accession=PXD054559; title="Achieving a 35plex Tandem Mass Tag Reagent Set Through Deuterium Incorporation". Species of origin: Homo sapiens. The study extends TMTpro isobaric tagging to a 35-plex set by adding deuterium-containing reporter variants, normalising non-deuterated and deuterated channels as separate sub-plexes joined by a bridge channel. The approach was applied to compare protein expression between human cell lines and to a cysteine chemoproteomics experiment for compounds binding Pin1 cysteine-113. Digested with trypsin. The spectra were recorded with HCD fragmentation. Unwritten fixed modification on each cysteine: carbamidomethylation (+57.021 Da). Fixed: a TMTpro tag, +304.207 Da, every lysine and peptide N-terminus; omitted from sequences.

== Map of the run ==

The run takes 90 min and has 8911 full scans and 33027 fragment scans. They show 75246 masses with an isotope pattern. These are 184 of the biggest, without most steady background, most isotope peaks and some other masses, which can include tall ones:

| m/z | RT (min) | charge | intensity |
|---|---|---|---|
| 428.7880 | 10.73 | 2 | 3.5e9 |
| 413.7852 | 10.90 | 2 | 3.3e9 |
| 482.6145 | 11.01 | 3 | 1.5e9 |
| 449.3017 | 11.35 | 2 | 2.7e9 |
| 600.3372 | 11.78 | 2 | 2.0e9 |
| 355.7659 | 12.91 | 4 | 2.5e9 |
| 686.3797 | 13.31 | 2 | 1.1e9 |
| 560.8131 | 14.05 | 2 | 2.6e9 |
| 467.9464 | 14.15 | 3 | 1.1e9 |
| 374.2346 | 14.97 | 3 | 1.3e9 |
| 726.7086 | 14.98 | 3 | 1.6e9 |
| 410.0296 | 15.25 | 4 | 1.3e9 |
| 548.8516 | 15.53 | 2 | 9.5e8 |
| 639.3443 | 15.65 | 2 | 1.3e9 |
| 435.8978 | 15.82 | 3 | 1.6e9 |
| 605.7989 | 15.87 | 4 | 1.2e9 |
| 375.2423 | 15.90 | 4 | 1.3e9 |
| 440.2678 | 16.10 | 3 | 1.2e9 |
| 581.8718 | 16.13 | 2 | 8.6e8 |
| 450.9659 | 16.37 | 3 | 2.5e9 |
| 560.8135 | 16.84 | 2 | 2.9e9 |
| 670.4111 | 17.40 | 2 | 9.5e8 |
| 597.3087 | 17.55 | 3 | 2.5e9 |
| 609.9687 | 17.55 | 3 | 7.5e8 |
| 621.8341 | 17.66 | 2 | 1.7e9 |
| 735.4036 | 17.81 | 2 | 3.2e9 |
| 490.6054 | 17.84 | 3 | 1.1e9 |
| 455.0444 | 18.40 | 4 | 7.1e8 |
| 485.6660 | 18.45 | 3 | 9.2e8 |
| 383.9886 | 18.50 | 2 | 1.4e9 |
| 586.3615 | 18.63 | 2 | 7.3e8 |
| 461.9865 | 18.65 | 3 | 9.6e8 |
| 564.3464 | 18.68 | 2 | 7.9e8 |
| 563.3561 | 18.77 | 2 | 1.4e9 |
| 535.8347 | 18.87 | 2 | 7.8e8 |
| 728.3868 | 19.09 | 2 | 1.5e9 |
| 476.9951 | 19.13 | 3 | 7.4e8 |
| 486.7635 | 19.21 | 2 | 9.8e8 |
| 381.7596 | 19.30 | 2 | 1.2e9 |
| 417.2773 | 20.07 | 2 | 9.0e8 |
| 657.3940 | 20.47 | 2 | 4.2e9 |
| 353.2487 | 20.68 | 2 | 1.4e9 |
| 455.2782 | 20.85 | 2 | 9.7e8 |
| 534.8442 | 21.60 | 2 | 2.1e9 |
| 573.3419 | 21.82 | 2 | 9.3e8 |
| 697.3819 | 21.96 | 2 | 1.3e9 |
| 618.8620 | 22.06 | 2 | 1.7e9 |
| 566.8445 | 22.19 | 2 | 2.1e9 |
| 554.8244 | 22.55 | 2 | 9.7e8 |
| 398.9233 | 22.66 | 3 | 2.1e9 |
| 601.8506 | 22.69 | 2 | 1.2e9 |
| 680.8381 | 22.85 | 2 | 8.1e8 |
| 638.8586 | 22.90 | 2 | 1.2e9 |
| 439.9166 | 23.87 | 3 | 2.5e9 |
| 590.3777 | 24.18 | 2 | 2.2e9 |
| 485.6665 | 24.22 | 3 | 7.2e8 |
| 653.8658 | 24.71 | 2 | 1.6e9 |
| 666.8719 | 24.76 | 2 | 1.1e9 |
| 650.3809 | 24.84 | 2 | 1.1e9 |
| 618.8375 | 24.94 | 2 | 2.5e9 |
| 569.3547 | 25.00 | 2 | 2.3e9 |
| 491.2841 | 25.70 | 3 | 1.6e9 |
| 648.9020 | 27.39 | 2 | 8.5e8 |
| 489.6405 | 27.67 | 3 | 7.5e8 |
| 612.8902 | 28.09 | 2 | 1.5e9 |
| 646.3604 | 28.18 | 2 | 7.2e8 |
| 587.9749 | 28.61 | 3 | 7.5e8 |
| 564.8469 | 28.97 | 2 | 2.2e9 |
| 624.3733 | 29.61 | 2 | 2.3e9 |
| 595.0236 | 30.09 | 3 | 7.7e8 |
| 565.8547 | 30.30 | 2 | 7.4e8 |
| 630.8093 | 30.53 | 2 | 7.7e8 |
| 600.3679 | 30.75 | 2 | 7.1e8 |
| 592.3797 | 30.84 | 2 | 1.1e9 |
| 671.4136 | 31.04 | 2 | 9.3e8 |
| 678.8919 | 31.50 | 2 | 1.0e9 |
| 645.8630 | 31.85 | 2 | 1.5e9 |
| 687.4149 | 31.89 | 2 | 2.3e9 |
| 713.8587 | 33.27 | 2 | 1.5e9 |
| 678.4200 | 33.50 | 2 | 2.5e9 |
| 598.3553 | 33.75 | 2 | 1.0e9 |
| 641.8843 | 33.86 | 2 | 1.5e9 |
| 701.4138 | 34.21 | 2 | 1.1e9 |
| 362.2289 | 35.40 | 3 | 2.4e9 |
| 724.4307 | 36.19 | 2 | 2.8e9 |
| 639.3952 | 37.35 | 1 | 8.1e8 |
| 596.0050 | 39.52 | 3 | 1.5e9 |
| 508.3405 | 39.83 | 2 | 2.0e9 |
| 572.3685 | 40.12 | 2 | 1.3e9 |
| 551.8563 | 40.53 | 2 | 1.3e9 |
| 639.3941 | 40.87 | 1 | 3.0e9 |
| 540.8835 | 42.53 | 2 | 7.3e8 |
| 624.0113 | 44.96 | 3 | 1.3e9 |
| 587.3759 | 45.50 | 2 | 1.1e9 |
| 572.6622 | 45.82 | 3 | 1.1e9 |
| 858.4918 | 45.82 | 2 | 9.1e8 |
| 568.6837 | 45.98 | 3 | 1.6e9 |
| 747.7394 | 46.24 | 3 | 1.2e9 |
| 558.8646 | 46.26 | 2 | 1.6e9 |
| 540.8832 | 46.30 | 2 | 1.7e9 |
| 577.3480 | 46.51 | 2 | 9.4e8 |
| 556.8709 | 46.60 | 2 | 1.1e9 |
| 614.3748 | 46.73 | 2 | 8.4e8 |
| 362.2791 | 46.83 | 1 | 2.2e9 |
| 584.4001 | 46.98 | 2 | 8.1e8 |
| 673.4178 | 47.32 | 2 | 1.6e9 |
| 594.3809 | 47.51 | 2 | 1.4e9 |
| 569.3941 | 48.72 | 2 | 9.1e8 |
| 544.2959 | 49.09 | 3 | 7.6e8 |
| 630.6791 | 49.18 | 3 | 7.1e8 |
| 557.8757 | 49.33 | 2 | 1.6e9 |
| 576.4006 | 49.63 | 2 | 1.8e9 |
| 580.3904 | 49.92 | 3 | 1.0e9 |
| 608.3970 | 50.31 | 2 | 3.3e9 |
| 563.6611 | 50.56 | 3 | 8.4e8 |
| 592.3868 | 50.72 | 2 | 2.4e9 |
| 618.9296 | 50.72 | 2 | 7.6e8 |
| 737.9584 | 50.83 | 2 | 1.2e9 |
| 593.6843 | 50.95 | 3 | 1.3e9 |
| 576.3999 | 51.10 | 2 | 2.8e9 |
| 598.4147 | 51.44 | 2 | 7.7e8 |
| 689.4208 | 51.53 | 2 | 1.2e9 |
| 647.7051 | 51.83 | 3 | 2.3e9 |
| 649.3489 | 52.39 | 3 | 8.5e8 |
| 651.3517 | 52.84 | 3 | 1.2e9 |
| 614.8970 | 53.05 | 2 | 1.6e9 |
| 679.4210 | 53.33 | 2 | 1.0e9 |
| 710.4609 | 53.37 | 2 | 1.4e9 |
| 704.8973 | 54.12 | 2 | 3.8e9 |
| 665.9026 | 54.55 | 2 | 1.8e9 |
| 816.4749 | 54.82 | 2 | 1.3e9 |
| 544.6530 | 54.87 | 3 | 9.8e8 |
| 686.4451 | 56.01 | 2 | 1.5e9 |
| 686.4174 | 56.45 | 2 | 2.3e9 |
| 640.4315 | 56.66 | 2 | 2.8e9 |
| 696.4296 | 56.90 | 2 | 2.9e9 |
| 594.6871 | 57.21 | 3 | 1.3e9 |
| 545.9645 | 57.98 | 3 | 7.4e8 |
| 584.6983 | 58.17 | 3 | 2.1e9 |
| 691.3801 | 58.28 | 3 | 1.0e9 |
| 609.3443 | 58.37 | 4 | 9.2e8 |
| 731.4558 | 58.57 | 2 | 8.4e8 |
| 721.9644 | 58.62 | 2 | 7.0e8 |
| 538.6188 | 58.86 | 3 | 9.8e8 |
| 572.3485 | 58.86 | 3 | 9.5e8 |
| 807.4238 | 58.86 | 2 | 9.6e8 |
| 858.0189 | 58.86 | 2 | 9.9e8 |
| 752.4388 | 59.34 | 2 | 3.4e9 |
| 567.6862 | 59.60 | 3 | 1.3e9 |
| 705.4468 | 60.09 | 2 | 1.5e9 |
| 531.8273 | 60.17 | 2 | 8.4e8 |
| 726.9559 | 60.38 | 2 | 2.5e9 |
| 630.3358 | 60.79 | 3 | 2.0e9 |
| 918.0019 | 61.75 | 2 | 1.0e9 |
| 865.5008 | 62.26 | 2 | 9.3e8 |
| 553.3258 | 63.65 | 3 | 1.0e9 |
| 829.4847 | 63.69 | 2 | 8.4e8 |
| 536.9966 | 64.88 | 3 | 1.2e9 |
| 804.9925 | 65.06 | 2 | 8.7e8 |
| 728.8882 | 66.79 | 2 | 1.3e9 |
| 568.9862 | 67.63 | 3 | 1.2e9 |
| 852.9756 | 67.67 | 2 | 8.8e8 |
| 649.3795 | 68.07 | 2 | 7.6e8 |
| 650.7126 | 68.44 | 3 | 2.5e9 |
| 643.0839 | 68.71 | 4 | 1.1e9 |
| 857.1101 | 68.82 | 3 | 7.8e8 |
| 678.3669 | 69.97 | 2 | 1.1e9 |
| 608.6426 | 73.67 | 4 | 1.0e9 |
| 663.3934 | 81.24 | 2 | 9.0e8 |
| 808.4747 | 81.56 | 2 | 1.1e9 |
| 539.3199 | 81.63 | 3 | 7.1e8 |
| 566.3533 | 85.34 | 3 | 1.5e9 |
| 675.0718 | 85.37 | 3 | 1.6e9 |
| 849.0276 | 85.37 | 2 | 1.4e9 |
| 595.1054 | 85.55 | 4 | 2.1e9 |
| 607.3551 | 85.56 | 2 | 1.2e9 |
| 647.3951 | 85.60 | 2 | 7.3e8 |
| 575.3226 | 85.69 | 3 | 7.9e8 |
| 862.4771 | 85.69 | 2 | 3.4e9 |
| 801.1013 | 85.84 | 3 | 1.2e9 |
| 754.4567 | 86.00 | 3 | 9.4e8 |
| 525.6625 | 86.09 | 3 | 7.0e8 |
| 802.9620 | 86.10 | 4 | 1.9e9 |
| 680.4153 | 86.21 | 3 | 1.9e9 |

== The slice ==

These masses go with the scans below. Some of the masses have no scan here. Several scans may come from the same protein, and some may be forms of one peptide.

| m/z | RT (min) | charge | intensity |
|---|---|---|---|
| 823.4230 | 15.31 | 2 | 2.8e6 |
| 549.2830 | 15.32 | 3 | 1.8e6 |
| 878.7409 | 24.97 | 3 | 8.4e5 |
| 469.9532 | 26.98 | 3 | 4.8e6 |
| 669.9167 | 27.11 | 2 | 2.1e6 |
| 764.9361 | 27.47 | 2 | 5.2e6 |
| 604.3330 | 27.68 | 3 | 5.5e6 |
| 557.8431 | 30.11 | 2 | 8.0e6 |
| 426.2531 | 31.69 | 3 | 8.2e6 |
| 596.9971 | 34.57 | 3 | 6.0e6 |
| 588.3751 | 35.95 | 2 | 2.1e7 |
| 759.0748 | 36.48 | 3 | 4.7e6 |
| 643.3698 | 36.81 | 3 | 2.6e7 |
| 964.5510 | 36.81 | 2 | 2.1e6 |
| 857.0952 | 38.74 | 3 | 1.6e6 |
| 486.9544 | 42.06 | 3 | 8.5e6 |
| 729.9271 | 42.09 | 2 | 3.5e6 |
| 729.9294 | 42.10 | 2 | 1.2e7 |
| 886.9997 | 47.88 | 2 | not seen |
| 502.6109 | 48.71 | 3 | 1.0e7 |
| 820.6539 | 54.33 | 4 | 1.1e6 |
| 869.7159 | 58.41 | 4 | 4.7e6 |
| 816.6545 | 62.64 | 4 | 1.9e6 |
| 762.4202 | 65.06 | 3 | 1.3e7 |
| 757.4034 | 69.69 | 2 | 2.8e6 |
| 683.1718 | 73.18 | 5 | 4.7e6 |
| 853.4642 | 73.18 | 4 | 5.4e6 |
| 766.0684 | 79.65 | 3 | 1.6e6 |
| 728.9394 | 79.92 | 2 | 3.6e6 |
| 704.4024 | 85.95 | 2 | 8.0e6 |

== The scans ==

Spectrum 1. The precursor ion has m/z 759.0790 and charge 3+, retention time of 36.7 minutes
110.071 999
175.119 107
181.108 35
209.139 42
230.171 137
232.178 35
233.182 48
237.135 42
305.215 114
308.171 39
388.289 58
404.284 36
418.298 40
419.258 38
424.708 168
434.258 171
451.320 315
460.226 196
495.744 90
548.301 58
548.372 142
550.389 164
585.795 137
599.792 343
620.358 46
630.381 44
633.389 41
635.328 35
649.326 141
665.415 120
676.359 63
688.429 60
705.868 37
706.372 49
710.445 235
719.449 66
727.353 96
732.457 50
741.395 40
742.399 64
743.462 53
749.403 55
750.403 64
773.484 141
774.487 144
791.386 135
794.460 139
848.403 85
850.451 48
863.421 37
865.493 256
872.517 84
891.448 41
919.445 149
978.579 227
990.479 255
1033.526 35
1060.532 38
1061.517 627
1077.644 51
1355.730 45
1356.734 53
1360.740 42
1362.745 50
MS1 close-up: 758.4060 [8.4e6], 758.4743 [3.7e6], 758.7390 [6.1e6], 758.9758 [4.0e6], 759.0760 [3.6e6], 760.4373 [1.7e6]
Putative peptide: NEQN(+0.98)GAAAHVIAEDVK
Confidence: 99%
From: DNA-directed RNA polymerase II subunit RPB1 (POLR2A, P24928)
Matched peaks: 110.071 is H immonium, 209.139 is int(HV-CO), 237.135 is int(HV), 305.215 is tag ion, 308.171 is int(AHV), 419.258 is b1, 451.320 is y1, 548.301 is b2, 550.389 is y2, 599.792 is b9++, 649.326 is b10++, 665.415 is y3, 676.359 is b3, 705.868 is b11++, 706.372 is b11++ M+1, 741.395 is b12++, 791.386 is b4, 794.460 is y4, 848.403 is b5, 863.421 is b14++, 865.493 is y5, 891.448 is a6, 919.445 is b6, 978.579 is y6, 990.479 is b7, 1033.526 is a8, 1061.517 is b8, 1077.644 is y7

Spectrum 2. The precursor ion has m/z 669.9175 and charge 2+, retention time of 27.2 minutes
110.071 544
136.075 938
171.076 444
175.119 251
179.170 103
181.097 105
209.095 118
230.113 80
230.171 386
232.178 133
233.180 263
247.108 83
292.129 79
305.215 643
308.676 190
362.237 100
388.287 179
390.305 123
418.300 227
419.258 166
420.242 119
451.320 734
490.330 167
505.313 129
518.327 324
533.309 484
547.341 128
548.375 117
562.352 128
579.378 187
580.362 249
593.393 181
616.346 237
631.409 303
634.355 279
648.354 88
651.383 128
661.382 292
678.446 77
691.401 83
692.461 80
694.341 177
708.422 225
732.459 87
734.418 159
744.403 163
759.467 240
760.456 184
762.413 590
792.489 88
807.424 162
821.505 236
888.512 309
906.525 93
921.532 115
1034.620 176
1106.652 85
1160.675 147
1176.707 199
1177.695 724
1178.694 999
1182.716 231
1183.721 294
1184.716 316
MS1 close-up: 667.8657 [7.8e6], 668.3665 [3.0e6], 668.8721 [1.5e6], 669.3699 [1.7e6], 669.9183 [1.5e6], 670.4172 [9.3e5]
Putative peptide: GGVLQEK
Confidence: 99%
From: Maestro heat-like repeat-containing protein family member 1 (MROH1, Q8NDA8)
Matched peaks: 305.215 is tag ion, 362.237 is b1, 419.258 is b2, 451.320 is y1, 490.330 is a3, 518.327 is b3, 562.352 is y2-H2O, 580.362 is y2, 631.409 is b4, 691.401 is y3-NH3, 708.422 is y3, 759.467 is b5, 821.505 is y4, 888.512 is b6

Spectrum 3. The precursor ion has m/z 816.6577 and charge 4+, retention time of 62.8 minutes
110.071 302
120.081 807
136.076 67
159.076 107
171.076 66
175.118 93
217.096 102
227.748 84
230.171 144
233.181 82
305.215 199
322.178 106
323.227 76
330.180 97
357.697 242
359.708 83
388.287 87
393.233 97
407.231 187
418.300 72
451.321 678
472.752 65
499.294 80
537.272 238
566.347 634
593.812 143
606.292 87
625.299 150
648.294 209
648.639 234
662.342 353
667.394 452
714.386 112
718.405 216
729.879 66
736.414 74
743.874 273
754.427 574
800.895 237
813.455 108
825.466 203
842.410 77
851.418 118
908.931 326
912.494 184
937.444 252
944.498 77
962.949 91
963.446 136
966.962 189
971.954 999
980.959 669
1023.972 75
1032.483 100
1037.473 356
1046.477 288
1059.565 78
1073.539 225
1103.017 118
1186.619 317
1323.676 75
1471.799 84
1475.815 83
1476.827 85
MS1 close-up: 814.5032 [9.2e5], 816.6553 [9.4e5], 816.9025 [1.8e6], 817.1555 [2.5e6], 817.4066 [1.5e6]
Putative peptide: GHSGAVMELHYNTDGSMLFSASTDK
Confidence: 99%
From: U5 small nuclear ribonucleoprotein 40 kDa protein (SNRNP40, Q96DI7)
Matched peaks: 110.071 is H immonium, 120.081 is F immonium, 136.076 is Y immonium, 159.076 is int(SA), 305.215 is tag ion, 322.178 is b4++, 357.697 is b5++, 407.231 is b6++, 451.321 is y1, 472.752 is b7++, 499.294 is b2, 537.272 is b8++, 566.347 is y2, 593.812 is b9++, 606.292 is b14+++, 625.299 is b15+++, 662.342 is b10++, 667.394 is y3, 714.386 is b5, 736.414 is y4-H2O, 743.874 is b11++, 754.427 is y4, 800.895 is b12++, 813.455 is b6, 825.466 is y5, 842.410 is b13-H2O++, 851.418 is b13++, 908.931 is b14++, 912.494 is y6, 937.444 is b15++, 944.498 is b7, 971.954 is b16-H2O++, 980.959 is b16++, 1037.473 is b17-H2O++, 1046.477 is b17++, 1059.565 is y7, 1073.539 is b8, 1103.017 is b18++, 1186.619 is b9, 1323.676 is b10

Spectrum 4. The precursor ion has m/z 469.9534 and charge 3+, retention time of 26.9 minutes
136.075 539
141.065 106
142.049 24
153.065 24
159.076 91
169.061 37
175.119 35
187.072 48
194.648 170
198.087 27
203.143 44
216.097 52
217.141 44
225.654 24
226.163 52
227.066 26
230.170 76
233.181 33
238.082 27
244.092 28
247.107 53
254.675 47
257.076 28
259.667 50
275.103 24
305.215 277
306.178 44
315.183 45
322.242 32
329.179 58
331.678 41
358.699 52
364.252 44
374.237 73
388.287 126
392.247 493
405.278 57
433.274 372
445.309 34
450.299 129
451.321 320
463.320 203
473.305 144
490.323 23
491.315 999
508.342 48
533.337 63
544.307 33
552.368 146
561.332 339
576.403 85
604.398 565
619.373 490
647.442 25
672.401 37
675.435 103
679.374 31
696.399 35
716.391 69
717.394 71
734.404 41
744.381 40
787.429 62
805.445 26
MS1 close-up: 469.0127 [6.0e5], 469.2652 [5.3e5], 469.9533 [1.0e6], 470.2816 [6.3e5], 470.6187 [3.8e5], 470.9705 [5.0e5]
Putative peptide: QPADQLK
Confidence: 75%
From: Nebulin (NEB, P20929), if the peptide is right
Matched peaks: 226.163 is y1++, 305.215 is tag ion, 405.278 is a1, 433.274 is b1, 451.321 is y1, 675.435 is y3-NH3, 716.391 is b4

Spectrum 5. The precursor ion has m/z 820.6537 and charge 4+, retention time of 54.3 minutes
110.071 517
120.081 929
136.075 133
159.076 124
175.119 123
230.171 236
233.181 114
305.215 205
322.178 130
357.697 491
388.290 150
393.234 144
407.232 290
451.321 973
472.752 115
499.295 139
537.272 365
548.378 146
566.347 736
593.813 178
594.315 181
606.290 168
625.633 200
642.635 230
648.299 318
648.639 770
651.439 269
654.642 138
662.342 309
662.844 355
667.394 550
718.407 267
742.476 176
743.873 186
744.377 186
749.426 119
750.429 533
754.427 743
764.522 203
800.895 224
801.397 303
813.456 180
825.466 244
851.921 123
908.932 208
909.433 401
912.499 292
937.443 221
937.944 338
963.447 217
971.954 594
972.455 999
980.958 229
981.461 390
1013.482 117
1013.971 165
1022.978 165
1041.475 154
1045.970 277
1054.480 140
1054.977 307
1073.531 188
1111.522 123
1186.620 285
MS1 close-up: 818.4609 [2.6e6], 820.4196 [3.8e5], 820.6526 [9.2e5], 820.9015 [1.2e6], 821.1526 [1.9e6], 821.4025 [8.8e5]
Relative to scan 3, the neutral mass is about 15.98 Da heavier. Recurring here: scan 3's b15++, b16++, y1, y2, y3, y4, y5 and y6. Shifted by that mass, divided by the ion's charge: that scan's b17++ to 1054.480.
Putative peptide: GHSGAVMELHYNTDGSM(+15.99)LFSASTDK
Confidence: 99%
From: U5 small nuclear ribonucleoprotein 40 kDa protein (SNRNP40, Q96DI7)
Matched peaks: 110.071 is H immonium, 120.081 is F immonium, 136.075 is Y immonium, 159.076 is int(SA), 305.215 is tag ion, 322.178 is b4++, 357.697 is b5++, 407.232 is b6++, 451.321 is y1, 472.752 is b7++, 499.295 is b2, 537.272 is b8++, 566.347 is y2, 593.813 is b9++, 594.315 is b9++ M+1, 606.290 is b14+++, 662.342 is b10++, 662.844 is b10++ M+1, 667.394 is y3, 743.873 is b11++, 744.377 is b11++ M+1, 754.427 is y4, 800.895 is b12++, 801.397 is b12++ M+1, 813.456 is b6, 825.466 is y5, 908.932 is b14++, 909.433 is b14++ M+1, 912.499 is y6, 937.443 is b15++, 937.944 is b15++ M+1, 971.954 is b16-H2O++, 972.455 is b16-NH3++, 980.958 is b16++, 981.461 is b16++ M+1, 1045.970 is b17-NH3++, 1054.480 is b17++, 1054.977 is b17++ M+1, 1073.531 is b8, 1186.620 is b9

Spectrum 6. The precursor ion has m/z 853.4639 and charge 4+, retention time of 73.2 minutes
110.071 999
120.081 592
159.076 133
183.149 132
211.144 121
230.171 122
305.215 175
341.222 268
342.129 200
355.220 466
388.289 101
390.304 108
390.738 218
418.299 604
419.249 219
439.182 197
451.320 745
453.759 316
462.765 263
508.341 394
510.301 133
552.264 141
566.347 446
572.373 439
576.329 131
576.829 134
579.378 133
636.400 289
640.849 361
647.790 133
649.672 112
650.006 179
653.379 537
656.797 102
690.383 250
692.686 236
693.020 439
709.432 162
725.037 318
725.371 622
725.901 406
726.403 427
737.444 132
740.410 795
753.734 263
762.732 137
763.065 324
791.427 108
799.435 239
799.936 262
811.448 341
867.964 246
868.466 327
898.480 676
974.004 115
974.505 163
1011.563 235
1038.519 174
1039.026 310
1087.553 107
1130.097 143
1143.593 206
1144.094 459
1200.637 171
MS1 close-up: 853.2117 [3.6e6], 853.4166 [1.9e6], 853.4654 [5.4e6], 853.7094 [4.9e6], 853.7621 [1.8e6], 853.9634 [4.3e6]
Putative peptide: LPGHAGSINEVAFHPDEPIIISASSDK via the M+1 peak
Confidence: 99%
From: U5 small nuclear ribonucleoprotein 40 kDa protein (SNRNP40, Q96DI7)
Matched peaks: 110.071 is H immonium, 120.081 is F immonium, 159.076 is int(SA), 183.149 is int(PI-CO), 211.144 is int(PI), 305.215 is tag ion, 342.129 is int(PDE), 355.220 is b4++, 390.304 is a1, 390.738 is b5++, 418.299 is b1, 419.249 is b6++, 439.182 is int(PDEP), 451.320 is y1, 453.759 is b7-H2O++, 462.765 is b7++, 510.301 is b8-H2O++, 552.264 is int(PDEPI), 566.347 is y2, 572.373 is b3, 576.329 is b9++, 576.829 is b9++ M+1, 640.849 is b10++, 649.672 is b16+++, 650.006 is b16+++ M+1, 653.379 is y3, 690.383 is b11++, 692.686 is b17+++, 693.020 is b17+++ M+1, 709.432 is b4, 725.037 is b18+++, 725.371 is b18+++ M+1, 725.901 is b12++, 726.403 is b12++ M+1, 740.410 is y4, 753.734 is y18+++, 762.732 is b19+++, 763.065 is b19+++ M+1, 799.435 is b13++, 799.936 is b13++ M+1, 811.448 is y5, 867.964 is b14++, 868.466 is b14++ M+1, 898.480 is y6, 974.004 is b16++, 974.505 is b16++ M+1, 1011.563 is y7, 1038.519 is b17++, 1039.026 is b17++ M+1, 1130.097 is y18++, 1143.593 is b19++, 1144.094 is b19++ M+1

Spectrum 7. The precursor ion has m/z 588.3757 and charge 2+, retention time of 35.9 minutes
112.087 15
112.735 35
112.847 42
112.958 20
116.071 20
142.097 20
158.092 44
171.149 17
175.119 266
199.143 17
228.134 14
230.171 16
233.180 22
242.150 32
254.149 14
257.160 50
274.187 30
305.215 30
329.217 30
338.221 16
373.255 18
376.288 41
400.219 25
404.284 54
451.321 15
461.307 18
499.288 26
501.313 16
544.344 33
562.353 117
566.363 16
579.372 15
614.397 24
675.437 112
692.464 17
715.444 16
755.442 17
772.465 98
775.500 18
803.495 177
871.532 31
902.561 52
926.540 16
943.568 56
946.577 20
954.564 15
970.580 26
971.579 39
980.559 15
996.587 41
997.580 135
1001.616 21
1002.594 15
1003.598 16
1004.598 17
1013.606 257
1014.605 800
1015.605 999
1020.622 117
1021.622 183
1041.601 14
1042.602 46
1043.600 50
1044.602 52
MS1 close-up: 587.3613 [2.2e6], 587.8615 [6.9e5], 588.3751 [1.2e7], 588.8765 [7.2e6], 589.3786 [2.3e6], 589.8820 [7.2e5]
Putative peptide: VGTLQVVR
Confidence: 99%
From: Maestro heat-like repeat-containing protein family member 1 (MROH1, Q8NDA8)
Matched peaks: 112.087 is R-NH3 immonium, 158.092 is y1-NH3, 175.119 is y1, 257.160 is y2-NH3, 274.187 is y2, 305.215 is tag ion, 373.255 is y3, 376.288 is a1, 400.219 is int(GTLQ), 404.284 is b1, 461.307 is b2, 501.313 is y4, 544.344 is b3-H2O, 562.353 is b3, 579.372 is precursor-H2O++, 614.397 is y5, 675.437 is b4, 715.444 is y6, 755.442 is y7-NH3, 772.465 is y7, 775.500 is a5, 803.495 is b5, 902.561 is b6

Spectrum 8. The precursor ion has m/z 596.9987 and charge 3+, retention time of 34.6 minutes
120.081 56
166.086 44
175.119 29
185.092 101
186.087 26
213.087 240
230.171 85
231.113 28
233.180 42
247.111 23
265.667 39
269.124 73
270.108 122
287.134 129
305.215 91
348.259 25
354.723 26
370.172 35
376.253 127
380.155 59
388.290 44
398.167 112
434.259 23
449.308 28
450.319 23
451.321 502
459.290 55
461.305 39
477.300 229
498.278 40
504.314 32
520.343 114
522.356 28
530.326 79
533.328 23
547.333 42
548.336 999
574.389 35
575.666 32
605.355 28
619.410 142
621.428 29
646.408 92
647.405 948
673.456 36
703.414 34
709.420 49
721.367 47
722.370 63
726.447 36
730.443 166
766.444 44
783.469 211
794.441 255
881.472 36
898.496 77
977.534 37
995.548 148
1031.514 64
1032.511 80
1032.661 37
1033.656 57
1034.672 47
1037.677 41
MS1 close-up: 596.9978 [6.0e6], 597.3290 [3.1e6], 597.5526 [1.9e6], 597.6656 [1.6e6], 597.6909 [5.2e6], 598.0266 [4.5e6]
Putative peptide: ATAVM(+15.99)PDGQFK
Confidence: 99%
From: Peroxiredoxin-1 (PRDX1, Q06830)
Matched peaks: 120.081 is F immonium, 185.092 is int(PD-CO), 186.087 is int(GQ), 213.087 is int(PD), 247.111 is int(VM(+15.99)), 270.108 is int(PDG), 305.215 is tag ion, 348.259 is a1, 376.253 is b1, 398.167 is int(PDGQ), 449.308 is a2, 451.321 is y1, 459.290 is b2-H2O, 477.300 is b2, 498.278 is y6++, 520.343 is a3, 530.326 is b3-H2O, 548.336 is b3, 575.666 is precursor-CH4SO+++, 619.410 is a4, 647.405 is b4, 709.420 is y3-NH3, 726.447 is y3, 730.443 is b5-CH4SO, 766.444 is y4-NH3, 783.469 is y4, 794.441 is b5, 881.472 is y5-NH3, 898.496 is y5, 977.534 is y6-H2O, 995.548 is y6

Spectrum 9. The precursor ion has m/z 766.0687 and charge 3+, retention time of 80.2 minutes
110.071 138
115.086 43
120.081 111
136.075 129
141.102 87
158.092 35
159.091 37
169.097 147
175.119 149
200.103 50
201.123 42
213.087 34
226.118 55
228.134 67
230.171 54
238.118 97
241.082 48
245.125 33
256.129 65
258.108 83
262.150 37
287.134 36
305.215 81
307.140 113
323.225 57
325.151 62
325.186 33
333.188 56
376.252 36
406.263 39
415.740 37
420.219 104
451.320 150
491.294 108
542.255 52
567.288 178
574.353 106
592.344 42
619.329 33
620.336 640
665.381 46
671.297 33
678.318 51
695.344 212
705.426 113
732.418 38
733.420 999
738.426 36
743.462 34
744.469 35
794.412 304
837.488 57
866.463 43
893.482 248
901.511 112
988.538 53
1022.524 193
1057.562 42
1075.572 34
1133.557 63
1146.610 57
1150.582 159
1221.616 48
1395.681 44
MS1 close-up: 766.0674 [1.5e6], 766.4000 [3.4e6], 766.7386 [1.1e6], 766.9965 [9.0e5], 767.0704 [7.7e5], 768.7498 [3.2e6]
Putative peptide: WEIPASSAQEVVQFSASR
Confidence: 99%
From: Rho family-interacting cell polarization regulator 1 (RIPOR1, Q6ZS17)
Matched peaks: 120.081 is F immonium, 141.102 is int(PA-CO), 158.092 is y1-NH3, 159.091 is W immonium, 169.097 is int(PA), 175.119 is y1, 200.103 is int(AQ), 228.134 is int(VQ), 238.118 is int(PAS-H2O), 245.125 is y2-NH3, 256.129 is int(PAS), 258.108 is int(QE), 262.150 is y2, 287.134 is int(SAQ), 305.215 is tag ion, 333.188 is y3, 420.219 is y4, 491.294 is b1, 542.255 is int(PASSAQ), 567.288 is y5, 592.344 is a2, 620.336 is b2, 678.318 is y6-NH3, 695.344 is y6, 705.426 is a3, 733.420 is b3, 794.412 is y7, 893.482 is y8, 901.511 is b5, 988.538 is b6, 1022.524 is y9, 1057.562 is b7-H2O, 1075.572 is b7, 1133.557 is y10-NH3, 1146.610 is b8, 1150.582 is y10, 1221.616 is y11, 1395.681 is y13

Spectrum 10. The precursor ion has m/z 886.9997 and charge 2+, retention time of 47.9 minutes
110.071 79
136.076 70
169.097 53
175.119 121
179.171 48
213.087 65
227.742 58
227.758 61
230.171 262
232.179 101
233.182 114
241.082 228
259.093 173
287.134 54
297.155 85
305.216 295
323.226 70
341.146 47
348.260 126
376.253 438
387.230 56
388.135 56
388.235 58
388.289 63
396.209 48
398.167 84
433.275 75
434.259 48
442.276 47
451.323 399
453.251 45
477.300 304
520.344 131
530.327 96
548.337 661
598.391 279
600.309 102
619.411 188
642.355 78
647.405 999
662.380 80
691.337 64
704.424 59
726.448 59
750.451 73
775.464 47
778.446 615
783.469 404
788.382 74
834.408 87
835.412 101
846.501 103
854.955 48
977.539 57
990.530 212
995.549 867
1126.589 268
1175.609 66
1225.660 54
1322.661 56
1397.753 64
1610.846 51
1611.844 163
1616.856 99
Compared with scan 8, this peptide measures about 15.99 Da lighter. Shared peaks include that scan's b1, b2, b3, b4, y1, y3, y4 and y6. Moved by the same mass: that scan's b5 to 778.446.
Putative peptide: ATAVMPDGQFK
Confidence: 99%
From: Peroxiredoxin-1 (PRDX1, Q06830)
Matched peaks: 213.087 is int(PD), 305.216 is tag ion, 348.260 is a1, 376.253 is b1, 398.167 is int(PDGQ), 451.323 is y1, 477.300 is b2, 520.344 is a3, 530.327 is b3-H2O, 548.337 is b3, 598.391 is y2, 619.411 is a4, 647.405 is b4, 726.448 is y3, 750.451 is a5, 778.446 is b5, 783.469 is y4, 977.539 is y6-H2O, 990.530 is b7, 995.549 is y6, 1126.589 is y7, 1175.609 is b9, 1225.660 is y8, 1397.753 is y10

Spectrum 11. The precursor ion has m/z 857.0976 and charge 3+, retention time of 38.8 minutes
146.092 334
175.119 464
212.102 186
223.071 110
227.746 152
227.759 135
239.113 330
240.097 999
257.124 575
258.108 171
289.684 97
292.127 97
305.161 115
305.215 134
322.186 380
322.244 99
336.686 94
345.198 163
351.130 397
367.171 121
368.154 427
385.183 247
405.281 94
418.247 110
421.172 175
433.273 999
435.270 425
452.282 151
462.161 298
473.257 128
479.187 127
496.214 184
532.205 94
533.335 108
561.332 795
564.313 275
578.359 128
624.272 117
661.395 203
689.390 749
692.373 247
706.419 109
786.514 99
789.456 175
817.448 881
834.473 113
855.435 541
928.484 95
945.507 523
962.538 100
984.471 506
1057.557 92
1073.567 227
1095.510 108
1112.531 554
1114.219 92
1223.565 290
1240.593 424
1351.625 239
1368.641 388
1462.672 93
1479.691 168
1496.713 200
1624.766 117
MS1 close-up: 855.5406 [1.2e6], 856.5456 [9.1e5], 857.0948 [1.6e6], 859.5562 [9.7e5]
Putative peptide: QQQQQQQQQQEYQELFR
Confidence: 99%
From: Serine/threonine-protein kinase SIK3 (SIK3, Q9Y2K2)
Matched peaks: 175.119 is y1, 240.097 is int(QE-H2O), 257.124 is int(QQ), 258.108 is int(QE), 292.127 is int(YQ), 305.161 is y2-NH3, 305.215 is tag ion, 322.186 is y2, 385.183 is int(QQQ), 405.281 is a1, 418.247 is y3-NH3, 421.172 is int(QEY), 433.273 is b1, 435.270 is y3, 533.335 is a2, 561.332 is b2, 564.313 is y4, 661.395 is a3, 689.390 is b3, 692.373 is y5, 789.456 is a4, 817.448 is b4, 855.435 is y6, 928.484 is b5-NH3, 945.507 is b5, 984.471 is y7, 1073.567 is b6, 1095.510 is y8-NH3, 1112.531 is y8, 1223.565 is y9-NH3, 1240.593 is y9, 1351.625 is y10-NH3, 1368.641 is y10, 1479.691 is y11-NH3, 1496.713 is y11, 1624.766 is y12

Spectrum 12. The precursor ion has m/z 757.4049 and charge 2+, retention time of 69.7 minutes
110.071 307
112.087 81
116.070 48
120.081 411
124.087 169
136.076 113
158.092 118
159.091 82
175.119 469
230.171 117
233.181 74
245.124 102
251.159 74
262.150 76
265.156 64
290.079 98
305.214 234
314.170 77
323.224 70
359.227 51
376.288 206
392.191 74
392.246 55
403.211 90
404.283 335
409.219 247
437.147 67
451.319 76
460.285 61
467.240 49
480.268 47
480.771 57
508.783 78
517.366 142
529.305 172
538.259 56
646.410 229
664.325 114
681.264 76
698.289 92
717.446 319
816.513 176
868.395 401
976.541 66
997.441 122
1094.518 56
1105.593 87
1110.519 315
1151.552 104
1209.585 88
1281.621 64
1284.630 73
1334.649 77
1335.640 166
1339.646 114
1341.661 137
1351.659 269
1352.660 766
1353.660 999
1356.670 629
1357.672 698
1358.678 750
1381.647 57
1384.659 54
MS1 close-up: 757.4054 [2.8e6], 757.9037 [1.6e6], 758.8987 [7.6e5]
Putative peptide: VLEAVCEFSR
Confidence: 99%
From: Rho family-interacting cell polarization regulator 1 (RIPOR1, Q6ZS17)
Matched peaks: 112.087 is R-NH3 immonium, 120.081 is F immonium, 158.092 is y1-NH3, 175.119 is y1, 245.124 is y2-NH3, 262.150 is y2, 305.214 is tag ion, 314.170 is int(LEA), 376.288 is a1, 392.191 is y3-NH3, 404.283 is b1, 409.219 is y3, 437.147 is int(CEF), 517.366 is b2, 538.259 is y4, 646.410 is b3, 681.264 is y5-NH3, 698.289 is y5, 717.446 is b4, 816.513 is b5, 868.395 is y7, 976.541 is b6, 997.441 is y8, 1105.593 is b7, 1110.519 is y9

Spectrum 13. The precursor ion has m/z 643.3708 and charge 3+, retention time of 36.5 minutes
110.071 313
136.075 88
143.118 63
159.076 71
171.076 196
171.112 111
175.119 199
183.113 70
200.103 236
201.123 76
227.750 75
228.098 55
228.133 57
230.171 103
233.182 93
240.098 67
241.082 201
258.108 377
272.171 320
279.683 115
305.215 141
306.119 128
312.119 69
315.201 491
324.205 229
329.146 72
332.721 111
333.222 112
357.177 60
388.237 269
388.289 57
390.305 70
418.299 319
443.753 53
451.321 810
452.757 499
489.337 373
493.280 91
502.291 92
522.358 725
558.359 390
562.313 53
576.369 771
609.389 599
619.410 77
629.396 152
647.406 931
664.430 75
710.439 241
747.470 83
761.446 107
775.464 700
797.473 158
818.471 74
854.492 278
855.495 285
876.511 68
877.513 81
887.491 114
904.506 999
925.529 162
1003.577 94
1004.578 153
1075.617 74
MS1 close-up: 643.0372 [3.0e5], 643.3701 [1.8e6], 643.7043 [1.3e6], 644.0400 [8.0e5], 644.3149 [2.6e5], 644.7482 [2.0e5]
Putative peptide: LASAQEVAGSTSAK
Confidence: 99%
From: UPF0688 protein C1orf174 (C1orf174, Q8IYL3)
Matched peaks: 143.118 is int(VA-CO), 159.076 is int(AS), 171.112 is int(VA), 200.103 is int(AQ), 228.133 is int(VAG), 240.098 is int(QE-H2O), 258.108 is int(QE), 305.215 is tag ion, 329.146 is int(AQE), 357.177 is int(QEV), 390.305 is a1, 418.299 is b1, 451.321 is y1, 489.337 is b2, 522.358 is y2, 558.359 is b3-H2O, 576.369 is b3, 609.389 is y3, 619.410 is a4, 629.396 is b4-H2O, 647.406 is b4, 710.439 is y4, 747.470 is a5, 775.464 is b5, 797.473 is y5, 854.492 is y6, 855.495 is y6 M+1, 876.511 is a6, 904.506 is b6, 925.529 is y7, 1003.577 is b7

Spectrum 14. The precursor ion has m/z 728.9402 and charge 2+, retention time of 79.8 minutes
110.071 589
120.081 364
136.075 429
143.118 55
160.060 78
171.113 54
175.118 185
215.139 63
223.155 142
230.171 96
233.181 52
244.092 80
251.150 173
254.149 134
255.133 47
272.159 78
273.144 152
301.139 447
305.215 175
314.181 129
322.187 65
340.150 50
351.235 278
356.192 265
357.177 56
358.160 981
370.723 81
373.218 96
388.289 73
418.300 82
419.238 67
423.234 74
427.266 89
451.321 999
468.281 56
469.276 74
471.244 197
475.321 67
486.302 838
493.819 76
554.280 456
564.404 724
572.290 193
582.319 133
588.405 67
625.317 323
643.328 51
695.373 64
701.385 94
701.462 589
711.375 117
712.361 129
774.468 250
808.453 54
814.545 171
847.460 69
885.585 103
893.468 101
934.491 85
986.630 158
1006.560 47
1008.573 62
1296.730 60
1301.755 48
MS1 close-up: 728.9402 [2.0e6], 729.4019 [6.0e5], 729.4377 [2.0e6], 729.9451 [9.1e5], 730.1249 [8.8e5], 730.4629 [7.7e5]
Putative peptide: not identified

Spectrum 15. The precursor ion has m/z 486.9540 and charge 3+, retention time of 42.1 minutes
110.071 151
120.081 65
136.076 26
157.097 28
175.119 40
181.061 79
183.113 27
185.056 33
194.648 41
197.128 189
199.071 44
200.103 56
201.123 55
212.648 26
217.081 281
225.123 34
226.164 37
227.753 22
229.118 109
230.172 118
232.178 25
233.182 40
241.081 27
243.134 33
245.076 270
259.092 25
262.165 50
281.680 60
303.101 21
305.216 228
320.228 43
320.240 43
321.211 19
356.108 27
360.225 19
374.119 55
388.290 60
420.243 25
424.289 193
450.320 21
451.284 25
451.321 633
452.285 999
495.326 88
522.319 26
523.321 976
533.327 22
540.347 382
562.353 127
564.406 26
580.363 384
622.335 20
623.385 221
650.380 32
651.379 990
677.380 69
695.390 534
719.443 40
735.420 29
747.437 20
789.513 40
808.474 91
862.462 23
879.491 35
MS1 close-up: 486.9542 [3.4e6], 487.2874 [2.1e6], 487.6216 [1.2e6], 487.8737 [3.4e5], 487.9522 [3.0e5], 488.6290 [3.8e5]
Putative peptide: FAQIDEK
Confidence: 99%
From: Inner centromere protein (INCENP, Q9NQS7)
Matched peaks: 120.081 is F immonium, 200.103 is int(AQ), 201.123 is int(ID-CO), 217.081 is int(DE-CO), 226.164 is y1++, 229.118 is int(ID), 245.076 is int(DE), 281.680 is y2-H2O++, 305.216 is tag ion, 424.289 is a1, 451.321 is y1, 452.285 is b1, 495.326 is a2, 523.321 is b2, 562.353 is y2-H2O, 580.363 is y2, 623.385 is a3, 651.379 is b3, 677.380 is y3-H2O, 695.390 is y3, 747.437 is b4-NH3, 808.474 is y4, 862.462 is b5-NH3, 879.491 is b5

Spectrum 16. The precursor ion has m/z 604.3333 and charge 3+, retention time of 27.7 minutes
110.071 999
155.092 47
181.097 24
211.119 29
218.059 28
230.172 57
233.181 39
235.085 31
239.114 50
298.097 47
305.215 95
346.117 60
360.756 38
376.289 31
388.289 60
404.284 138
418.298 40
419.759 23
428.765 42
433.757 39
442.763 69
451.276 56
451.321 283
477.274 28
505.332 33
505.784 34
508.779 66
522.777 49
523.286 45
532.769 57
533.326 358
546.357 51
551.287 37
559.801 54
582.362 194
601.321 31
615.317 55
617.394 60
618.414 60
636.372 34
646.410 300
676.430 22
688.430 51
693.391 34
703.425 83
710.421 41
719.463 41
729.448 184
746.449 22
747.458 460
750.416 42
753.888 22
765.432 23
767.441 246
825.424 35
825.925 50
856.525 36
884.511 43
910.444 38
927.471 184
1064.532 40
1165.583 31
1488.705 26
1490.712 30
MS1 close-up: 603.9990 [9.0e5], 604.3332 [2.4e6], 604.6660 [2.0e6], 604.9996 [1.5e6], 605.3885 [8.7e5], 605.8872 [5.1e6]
Putative peptide: VEITHCGQMK
Confidence: 99%
From: Protein argonaute-2 (AGO2, Q9UKV8)
Matched peaks: 110.071 is H immonium, 211.119 is int(TH-CO), 218.059 is int(CG), 239.114 is int(TH), 298.097 is int(HC), 305.215 is tag ion, 346.117 is int(CGQ), 376.289 is a1, 404.284 is b1, 433.757 is b5-H2O++, 442.763 is b5++, 451.321 is y1, 505.332 is a2, 522.777 is b6++, 532.769 is y6++, 533.326 is b2, 551.287 is b7++, 582.362 is y2, 615.317 is b8++, 618.414 is a3, 646.410 is b3, 693.391 is y3-NH3, 710.421 is y3, 719.463 is a4, 729.448 is b4-H2O, 747.458 is b4, 750.416 is y4-NH3, 767.441 is y4, 856.525 is a5, 884.511 is b5, 910.444 is y5-NH3, 927.471 is y5, 1064.532 is y6, 1165.583 is y7

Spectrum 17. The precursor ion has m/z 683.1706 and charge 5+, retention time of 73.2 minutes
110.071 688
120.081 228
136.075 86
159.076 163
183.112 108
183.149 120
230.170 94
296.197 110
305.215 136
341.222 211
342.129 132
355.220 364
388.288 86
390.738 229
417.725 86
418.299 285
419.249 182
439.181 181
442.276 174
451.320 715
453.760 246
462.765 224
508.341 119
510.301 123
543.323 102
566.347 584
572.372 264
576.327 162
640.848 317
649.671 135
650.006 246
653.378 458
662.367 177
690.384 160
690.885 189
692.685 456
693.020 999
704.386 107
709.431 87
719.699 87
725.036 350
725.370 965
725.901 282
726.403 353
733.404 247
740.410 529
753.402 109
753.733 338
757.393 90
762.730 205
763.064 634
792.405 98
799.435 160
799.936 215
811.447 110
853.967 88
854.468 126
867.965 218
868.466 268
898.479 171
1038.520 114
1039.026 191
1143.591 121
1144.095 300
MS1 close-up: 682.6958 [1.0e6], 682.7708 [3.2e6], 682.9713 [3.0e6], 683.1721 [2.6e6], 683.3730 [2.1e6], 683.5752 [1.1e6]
Putative peptide: LPGHAGSINEVAFHPDEPIIISASSDK via the M+2 peak
Confidence: 99%
From: U5 small nuclear ribonucleoprotein 40 kDa protein (SNRNP40, Q96DI7)
Matched peaks: 110.071 is H immonium, 120.081 is F immonium, 159.076 is int(SA), 305.215 is tag ion, 342.129 is int(PDE), 355.220 is b4++, 390.738 is b5++, 418.299 is b1, 419.249 is b6++, 439.181 is int(PDEP), 451.320 is y1, 453.760 is b7-H2O++, 462.765 is b7++, 510.301 is b8-H2O++, 566.347 is y2, 572.372 is b3, 576.327 is b9++, 640.848 is b10++, 649.671 is b16+++, 650.006 is b16+++ M+1, 653.378 is y3, 690.384 is b11++, 690.885 is b11++ M+1, 692.685 is b17+++, 693.020 is b17+++ M+1, 709.431 is b4, 725.036 is b18+++, 725.370 is b18+++ M+1, 725.901 is b12++, 726.403 is b12++ M+1, 740.410 is y4, 753.733 is y18+++, 762.730 is b19+++, 763.064 is b19+++ M+1, 799.435 is b13++, 799.936 is b13++ M+1, 811.447 is y5, 867.965 is b14++, 868.466 is b14++ M+1, 898.479 is y6, 1038.520 is b17++, 1039.026 is b17++ M+1, 1143.591 is b19++, 1144.095 is b19++ M+1

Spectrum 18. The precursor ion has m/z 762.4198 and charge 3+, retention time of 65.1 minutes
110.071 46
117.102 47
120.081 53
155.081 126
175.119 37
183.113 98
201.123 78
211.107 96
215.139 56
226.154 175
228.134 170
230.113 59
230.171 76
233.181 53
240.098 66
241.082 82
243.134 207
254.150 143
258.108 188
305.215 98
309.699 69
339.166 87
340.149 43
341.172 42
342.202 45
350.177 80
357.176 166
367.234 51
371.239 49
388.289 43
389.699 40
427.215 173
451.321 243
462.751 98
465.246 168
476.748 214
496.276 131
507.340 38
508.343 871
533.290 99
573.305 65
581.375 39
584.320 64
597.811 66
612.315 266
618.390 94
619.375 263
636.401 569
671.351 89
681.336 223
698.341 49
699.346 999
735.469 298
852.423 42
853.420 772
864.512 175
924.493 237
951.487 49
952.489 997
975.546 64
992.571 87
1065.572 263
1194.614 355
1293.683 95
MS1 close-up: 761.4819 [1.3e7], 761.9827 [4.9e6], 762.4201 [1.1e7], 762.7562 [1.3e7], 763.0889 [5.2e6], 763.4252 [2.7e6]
Putative peptide: CFSPGVIEVQEVQGK
Confidence: 99%
From: DNA-directed RNA polymerases I and III subunit RPAC1 (POLR1C, O15160)
Matched peaks: 120.081 is F immonium, 155.081 is int(PG), 215.139 is int(IE-CO), 228.134 is int(VQ), 230.113 is int(QE-CO), 240.098 is int(QE-H2O), 243.134 is int(IE), 254.150 is int(PGV), 258.108 is int(QE), 305.215 is tag ion, 339.166 is int(EVQ-H2O), 342.202 is int(VIE), 357.176 is int(EVQ), 367.234 is int(PGVI), 451.321 is y1, 465.246 is b1, 496.276 is int(PGVIE), 508.343 is y2, 584.320 is a2, 612.315 is b2, 618.390 is y3-H2O, 619.375 is y3-NH3, 636.401 is y3, 671.351 is a3, 681.336 is b3-H2O, 699.346 is b3, 735.469 is y4, 853.420 is b5, 864.512 is y5, 924.493 is a6, 952.489 is b6, 975.546 is y6-NH3, 992.571 is y6, 1065.572 is b7, 1194.614 is b8, 1293.683 is b9

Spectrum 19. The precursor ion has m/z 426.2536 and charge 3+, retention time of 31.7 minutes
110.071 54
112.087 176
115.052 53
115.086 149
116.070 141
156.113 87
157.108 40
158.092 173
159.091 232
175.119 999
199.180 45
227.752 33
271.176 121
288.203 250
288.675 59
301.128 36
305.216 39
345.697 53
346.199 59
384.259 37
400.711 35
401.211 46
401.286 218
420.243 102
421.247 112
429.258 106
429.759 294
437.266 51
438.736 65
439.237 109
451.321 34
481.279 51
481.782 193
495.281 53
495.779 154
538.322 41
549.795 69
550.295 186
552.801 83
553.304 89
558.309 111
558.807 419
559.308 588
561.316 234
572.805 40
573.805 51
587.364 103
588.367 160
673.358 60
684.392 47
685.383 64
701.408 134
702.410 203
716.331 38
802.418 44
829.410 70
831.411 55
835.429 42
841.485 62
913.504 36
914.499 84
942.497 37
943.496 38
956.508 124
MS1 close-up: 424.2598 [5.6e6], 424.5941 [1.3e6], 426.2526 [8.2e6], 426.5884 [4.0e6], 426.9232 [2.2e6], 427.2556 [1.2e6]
Putative peptide: DRNWLLR
Confidence: 99%
From: tRNA N(3)-cytidine methyltransferase METTL8, mitochondrial (METTL8, Q9H825)
Matched peaks: 112.087 is R-NH3 immonium, 157.108 is y1-H2O, 158.092 is y1-NH3, 159.091 is W immonium, 175.119 is y1, 271.176 is y2-NH3, 288.203 is y2, 288.675 is b2++, 301.128 is int(NW), 305.216 is tag ion, 345.697 is b3++, 384.259 is y3-NH3, 401.286 is y3, 420.243 is b1, 429.258 is y6++, 438.736 is b4++, 495.281 is b5++, 587.364 is y4, 673.358 is b3-NH3, 701.408 is y5

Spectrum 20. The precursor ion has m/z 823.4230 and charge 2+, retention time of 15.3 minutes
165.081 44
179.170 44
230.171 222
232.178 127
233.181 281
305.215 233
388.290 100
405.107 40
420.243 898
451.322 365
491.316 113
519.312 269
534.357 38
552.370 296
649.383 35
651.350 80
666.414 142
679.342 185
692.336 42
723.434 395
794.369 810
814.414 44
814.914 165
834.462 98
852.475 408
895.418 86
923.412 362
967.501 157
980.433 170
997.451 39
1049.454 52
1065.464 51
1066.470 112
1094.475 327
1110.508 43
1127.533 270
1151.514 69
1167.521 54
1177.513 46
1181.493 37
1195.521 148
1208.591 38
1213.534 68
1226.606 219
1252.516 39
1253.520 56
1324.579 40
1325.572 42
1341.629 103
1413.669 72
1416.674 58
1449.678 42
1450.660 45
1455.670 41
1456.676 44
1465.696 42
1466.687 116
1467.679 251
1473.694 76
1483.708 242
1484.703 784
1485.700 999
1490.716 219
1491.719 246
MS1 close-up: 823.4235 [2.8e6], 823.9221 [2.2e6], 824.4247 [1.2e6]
Putative peptide: DVCDEGNTK
Confidence: 99%
From: Vitamin D-binding protein (GC, Q3MHN5, Bos taurus), a common contaminant
Matched peaks: 305.215 is tag ion, 405.107 is int(CDE), 420.243 is b1, 451.322 is y1, 491.316 is a2, 519.312 is b2, 534.357 is y2-H2O, 552.370 is y2, 649.383 is y3-NH3, 651.350 is a3, 666.414 is y3, 679.342 is b3, 723.434 is y4, 794.369 is b4, 814.414 is precursor-H2O++, 814.914 is precursor-NH3++, 834.462 is y5-H2O, 852.475 is y5, 895.418 is a5, 923.412 is b5, 967.501 is y6, 980.433 is b6, 1094.475 is b7, 1110.508 is y7-NH3, 1127.533 is y7, 1177.513 is b8-H2O, 1195.521 is b8, 1208.591 is y8-H2O, 1226.606 is y8

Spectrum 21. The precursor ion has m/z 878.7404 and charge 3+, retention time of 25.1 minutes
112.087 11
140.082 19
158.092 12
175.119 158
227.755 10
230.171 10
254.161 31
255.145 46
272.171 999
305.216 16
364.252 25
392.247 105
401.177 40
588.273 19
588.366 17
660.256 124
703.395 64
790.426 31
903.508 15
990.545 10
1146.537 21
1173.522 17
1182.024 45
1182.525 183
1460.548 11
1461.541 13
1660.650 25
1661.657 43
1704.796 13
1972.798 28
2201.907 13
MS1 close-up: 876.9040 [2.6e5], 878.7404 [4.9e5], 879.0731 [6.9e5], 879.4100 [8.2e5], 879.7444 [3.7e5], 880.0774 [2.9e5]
Putative peptide: SPVDSLSSSSSSYDGSDREDPR
Confidence: 90%
From: Myocyte-specific enhancer factor 2A (MEF2A, Q02078)
Matched peaks: 112.087 is R-NH3 immonium, 158.092 is y1-NH3, 175.119 is y1, 254.161 is y2-H2O, 255.145 is y2-NH3, 272.171 is y2, 305.216 is tag ion, 364.252 is a1, 392.247 is b1, 401.177 is int(DRE), 588.366 is b3, 703.395 is b4, 790.426 is b5, 903.508 is b6, 990.545 is b7, 1182.024 is b20++

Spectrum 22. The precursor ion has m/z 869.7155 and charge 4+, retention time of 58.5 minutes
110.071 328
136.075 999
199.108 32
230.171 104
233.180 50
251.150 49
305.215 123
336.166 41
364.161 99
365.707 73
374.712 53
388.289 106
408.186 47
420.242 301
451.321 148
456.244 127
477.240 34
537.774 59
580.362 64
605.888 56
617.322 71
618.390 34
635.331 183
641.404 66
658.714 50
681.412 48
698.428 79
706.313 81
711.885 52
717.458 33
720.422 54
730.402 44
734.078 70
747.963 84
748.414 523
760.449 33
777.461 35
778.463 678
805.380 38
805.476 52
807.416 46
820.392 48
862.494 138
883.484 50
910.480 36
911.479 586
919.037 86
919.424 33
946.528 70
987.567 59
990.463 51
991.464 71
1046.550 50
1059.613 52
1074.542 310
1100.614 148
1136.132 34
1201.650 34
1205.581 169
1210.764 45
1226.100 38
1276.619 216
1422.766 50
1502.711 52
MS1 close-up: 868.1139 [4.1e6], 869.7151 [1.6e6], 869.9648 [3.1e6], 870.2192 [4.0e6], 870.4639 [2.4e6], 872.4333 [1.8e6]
Putative peptide: N(+0.98)GGTLYYMAPEHLNDVNAKPTEK
Confidence: 99%
From: Receptor-interacting serine/threonine-protein kinase 1 (RIPK1, Q13546)
Matched peaks: 110.071 is H immonium, 136.075 is Y immonium, 199.108 is int(PT), 251.150 is int(HL), 305.215 is tag ion, 364.161 is int(PEH), 420.242 is b1, 451.321 is y1, 580.362 is y2, 605.888 is y5++, 617.322 is b4-H2O, 618.390 is int(NAK), 635.331 is b4, 641.404 is y6++, 658.714 is y12+++, 681.412 is y3, 698.428 is y7++, 706.313 is int(PEHLND), 717.458 is int(VNAK), 720.422 is a5, 730.402 is b5-H2O, 734.078 is y14+++, 747.963 is y8++, 748.414 is b5, 760.449 is y4-H2O, 778.463 is y4, 805.476 is y9++, 820.392 is b12++, 862.494 is y10++, 883.484 is a6, 911.479 is b6, 919.037 is y11++, 987.567 is y12++, 991.464 is b15++, 1046.550 is a7, 1074.542 is b7, 1100.614 is y14++, 1136.132 is y15++, 1201.650 is y16++, 1205.581 is b8, 1210.764 is y5, 1276.619 is b9, 1502.711 is b11

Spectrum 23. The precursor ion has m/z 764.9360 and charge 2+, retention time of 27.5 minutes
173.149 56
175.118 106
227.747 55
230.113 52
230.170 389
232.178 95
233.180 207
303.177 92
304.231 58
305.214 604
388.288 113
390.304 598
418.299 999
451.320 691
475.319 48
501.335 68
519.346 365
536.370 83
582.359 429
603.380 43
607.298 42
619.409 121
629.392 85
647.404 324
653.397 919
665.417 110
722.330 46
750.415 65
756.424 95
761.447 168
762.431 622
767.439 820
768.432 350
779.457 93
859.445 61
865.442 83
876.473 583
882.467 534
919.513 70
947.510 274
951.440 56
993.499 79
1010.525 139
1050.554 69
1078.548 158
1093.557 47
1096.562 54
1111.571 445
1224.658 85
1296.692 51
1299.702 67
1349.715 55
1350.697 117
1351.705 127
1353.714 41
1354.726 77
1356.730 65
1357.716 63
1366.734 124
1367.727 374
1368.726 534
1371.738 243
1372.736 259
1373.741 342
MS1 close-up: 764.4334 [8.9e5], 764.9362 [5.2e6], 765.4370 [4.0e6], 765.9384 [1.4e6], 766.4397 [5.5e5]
Putative peptide: ITQN(+0.98)NAMK
Confidence: 85%
Next best: ITQNN(+0.98)AMK - 15%
From: U1 small nuclear ribonucleoprotein A (SNRPA, P09012)
Matched peaks, assuming the first: 230.113 is int(TQ), 305.214 is tag ion, 390.304 is a1, 418.299 is b1, 451.320 is y1, 501.335 is b2-H2O, 519.346 is b2, 582.359 is y2, 619.409 is a3, 629.392 is b3-H2O, 647.404 is b3, 653.397 is y3, 750.415 is y4-NH3, 756.424 is precursor-NH3++, 762.431 is b4, 767.439 is y4, 859.445 is b5-NH3, 865.442 is y5-NH3, 876.473 is b5, 882.467 is y5, 919.513 is a6, 947.510 is b6, 993.499 is y6-NH3, 1010.525 is y6, 1050.554 is a7, 1078.548 is b7, 1093.557 is y7-H2O, 1111.571 is y7

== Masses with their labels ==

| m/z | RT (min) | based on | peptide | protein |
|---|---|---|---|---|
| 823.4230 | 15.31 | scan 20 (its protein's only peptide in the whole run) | DVCDEGNTK | GC of Bos taurus, a contaminant (rests on one peptide) |
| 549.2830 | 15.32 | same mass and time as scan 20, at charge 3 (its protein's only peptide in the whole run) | DVCDEGNTK | GC of Bos taurus, a contaminant (rests on one peptide) |
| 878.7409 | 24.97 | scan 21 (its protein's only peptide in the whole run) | SPVDSLSSSSSSYDGSDREDPR | MEF2A (rests on one peptide) |
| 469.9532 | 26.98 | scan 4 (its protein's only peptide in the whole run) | QPADQLK (uncertain) | NEB, if the peptide is right (rests on one peptide) |
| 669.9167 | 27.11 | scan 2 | GGVLQEK | MROH1 |
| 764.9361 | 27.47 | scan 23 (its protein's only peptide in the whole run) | ITQN(+0.98)NAMK (site uncertain) | SNRPA (rests on one peptide) |
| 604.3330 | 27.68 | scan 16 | VEITHCGQMK | AGO2 |
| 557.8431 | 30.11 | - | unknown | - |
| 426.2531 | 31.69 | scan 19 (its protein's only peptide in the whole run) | DRNWLLR | METTL8 (rests on one peptide) |
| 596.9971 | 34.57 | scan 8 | ATAVM(+15.99)PDGQFK | PRDX1 |
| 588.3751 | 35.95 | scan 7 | VGTLQVVR | MROH1 |
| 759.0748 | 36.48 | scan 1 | NEQN(+0.98)GAAAHVIAEDVK | POLR2A |
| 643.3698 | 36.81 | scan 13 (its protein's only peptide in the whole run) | LASAQEVAGSTSAK | C1orf174 (rests on one peptide) |
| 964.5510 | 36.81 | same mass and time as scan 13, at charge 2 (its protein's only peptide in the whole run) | LASAQEVAGSTSAK | C1orf174 (rests on one peptide) |
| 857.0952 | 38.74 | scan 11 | QQQQQQQQQQEYQELFR | SIK3 |
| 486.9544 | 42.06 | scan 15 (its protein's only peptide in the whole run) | FAQIDEK | INCENP (rests on one peptide) |
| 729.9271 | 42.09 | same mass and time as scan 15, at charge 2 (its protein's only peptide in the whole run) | FAQIDEK | INCENP (rests on one peptide) |
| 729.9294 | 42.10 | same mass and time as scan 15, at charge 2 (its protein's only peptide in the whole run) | FAQIDEK | INCENP (rests on one peptide) |
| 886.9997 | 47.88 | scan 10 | ATAVMPDGQFK | PRDX1 |
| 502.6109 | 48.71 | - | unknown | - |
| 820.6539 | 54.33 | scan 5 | GHSGAVMELHYNTDGSM(+15.99)LFSASTDK | SNRNP40 |
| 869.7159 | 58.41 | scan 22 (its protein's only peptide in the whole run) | N(+0.98)GGTLYYMAPEHLNDVNAKPTEK | RIPK1 (rests on one peptide) |
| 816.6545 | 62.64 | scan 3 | GHSGAVMELHYNTDGSMLFSASTDK | SNRNP40 |
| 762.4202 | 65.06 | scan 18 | CFSPGVIEVQEVQGK | POLR1C |
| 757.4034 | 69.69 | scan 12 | VLEAVCEFSR | RIPOR1 |
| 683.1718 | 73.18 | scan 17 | LPGHAGSINEVAFHPDEPIIISASSDK via the M+2 peak | SNRNP40 |
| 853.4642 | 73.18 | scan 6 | LPGHAGSINEVAFHPDEPIIISASSDK via the M+1 peak | SNRNP40 |
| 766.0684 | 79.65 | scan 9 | WEIPASSAQEVVQFSASR | RIPOR1 |
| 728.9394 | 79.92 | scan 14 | unknown | - |
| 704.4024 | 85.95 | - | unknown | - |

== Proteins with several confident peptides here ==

- Scans 2 and 7: 2 peptides of Maestro heat-like repeat-containing protein family member 1 (MROH1, Q8NDA8). These scans cover residues 367-374 and 1085-1091 of its 1641 residues.
- Scans 3, 5, 6 and 17: 2 peptides of U5 small nuclear ribonucleoprotein 40 kDa protein (SNRNP40, Q96DI7). These scans cover residues 107-131 and 323-349 of its 357 residues.
- Scans 9 and 12: 2 peptides of Rho family-interacting cell polarization regulator 1 (RIPOR1, Q6ZS17). These scans cover residues 940-949 and 951-968 of its 1223 residues.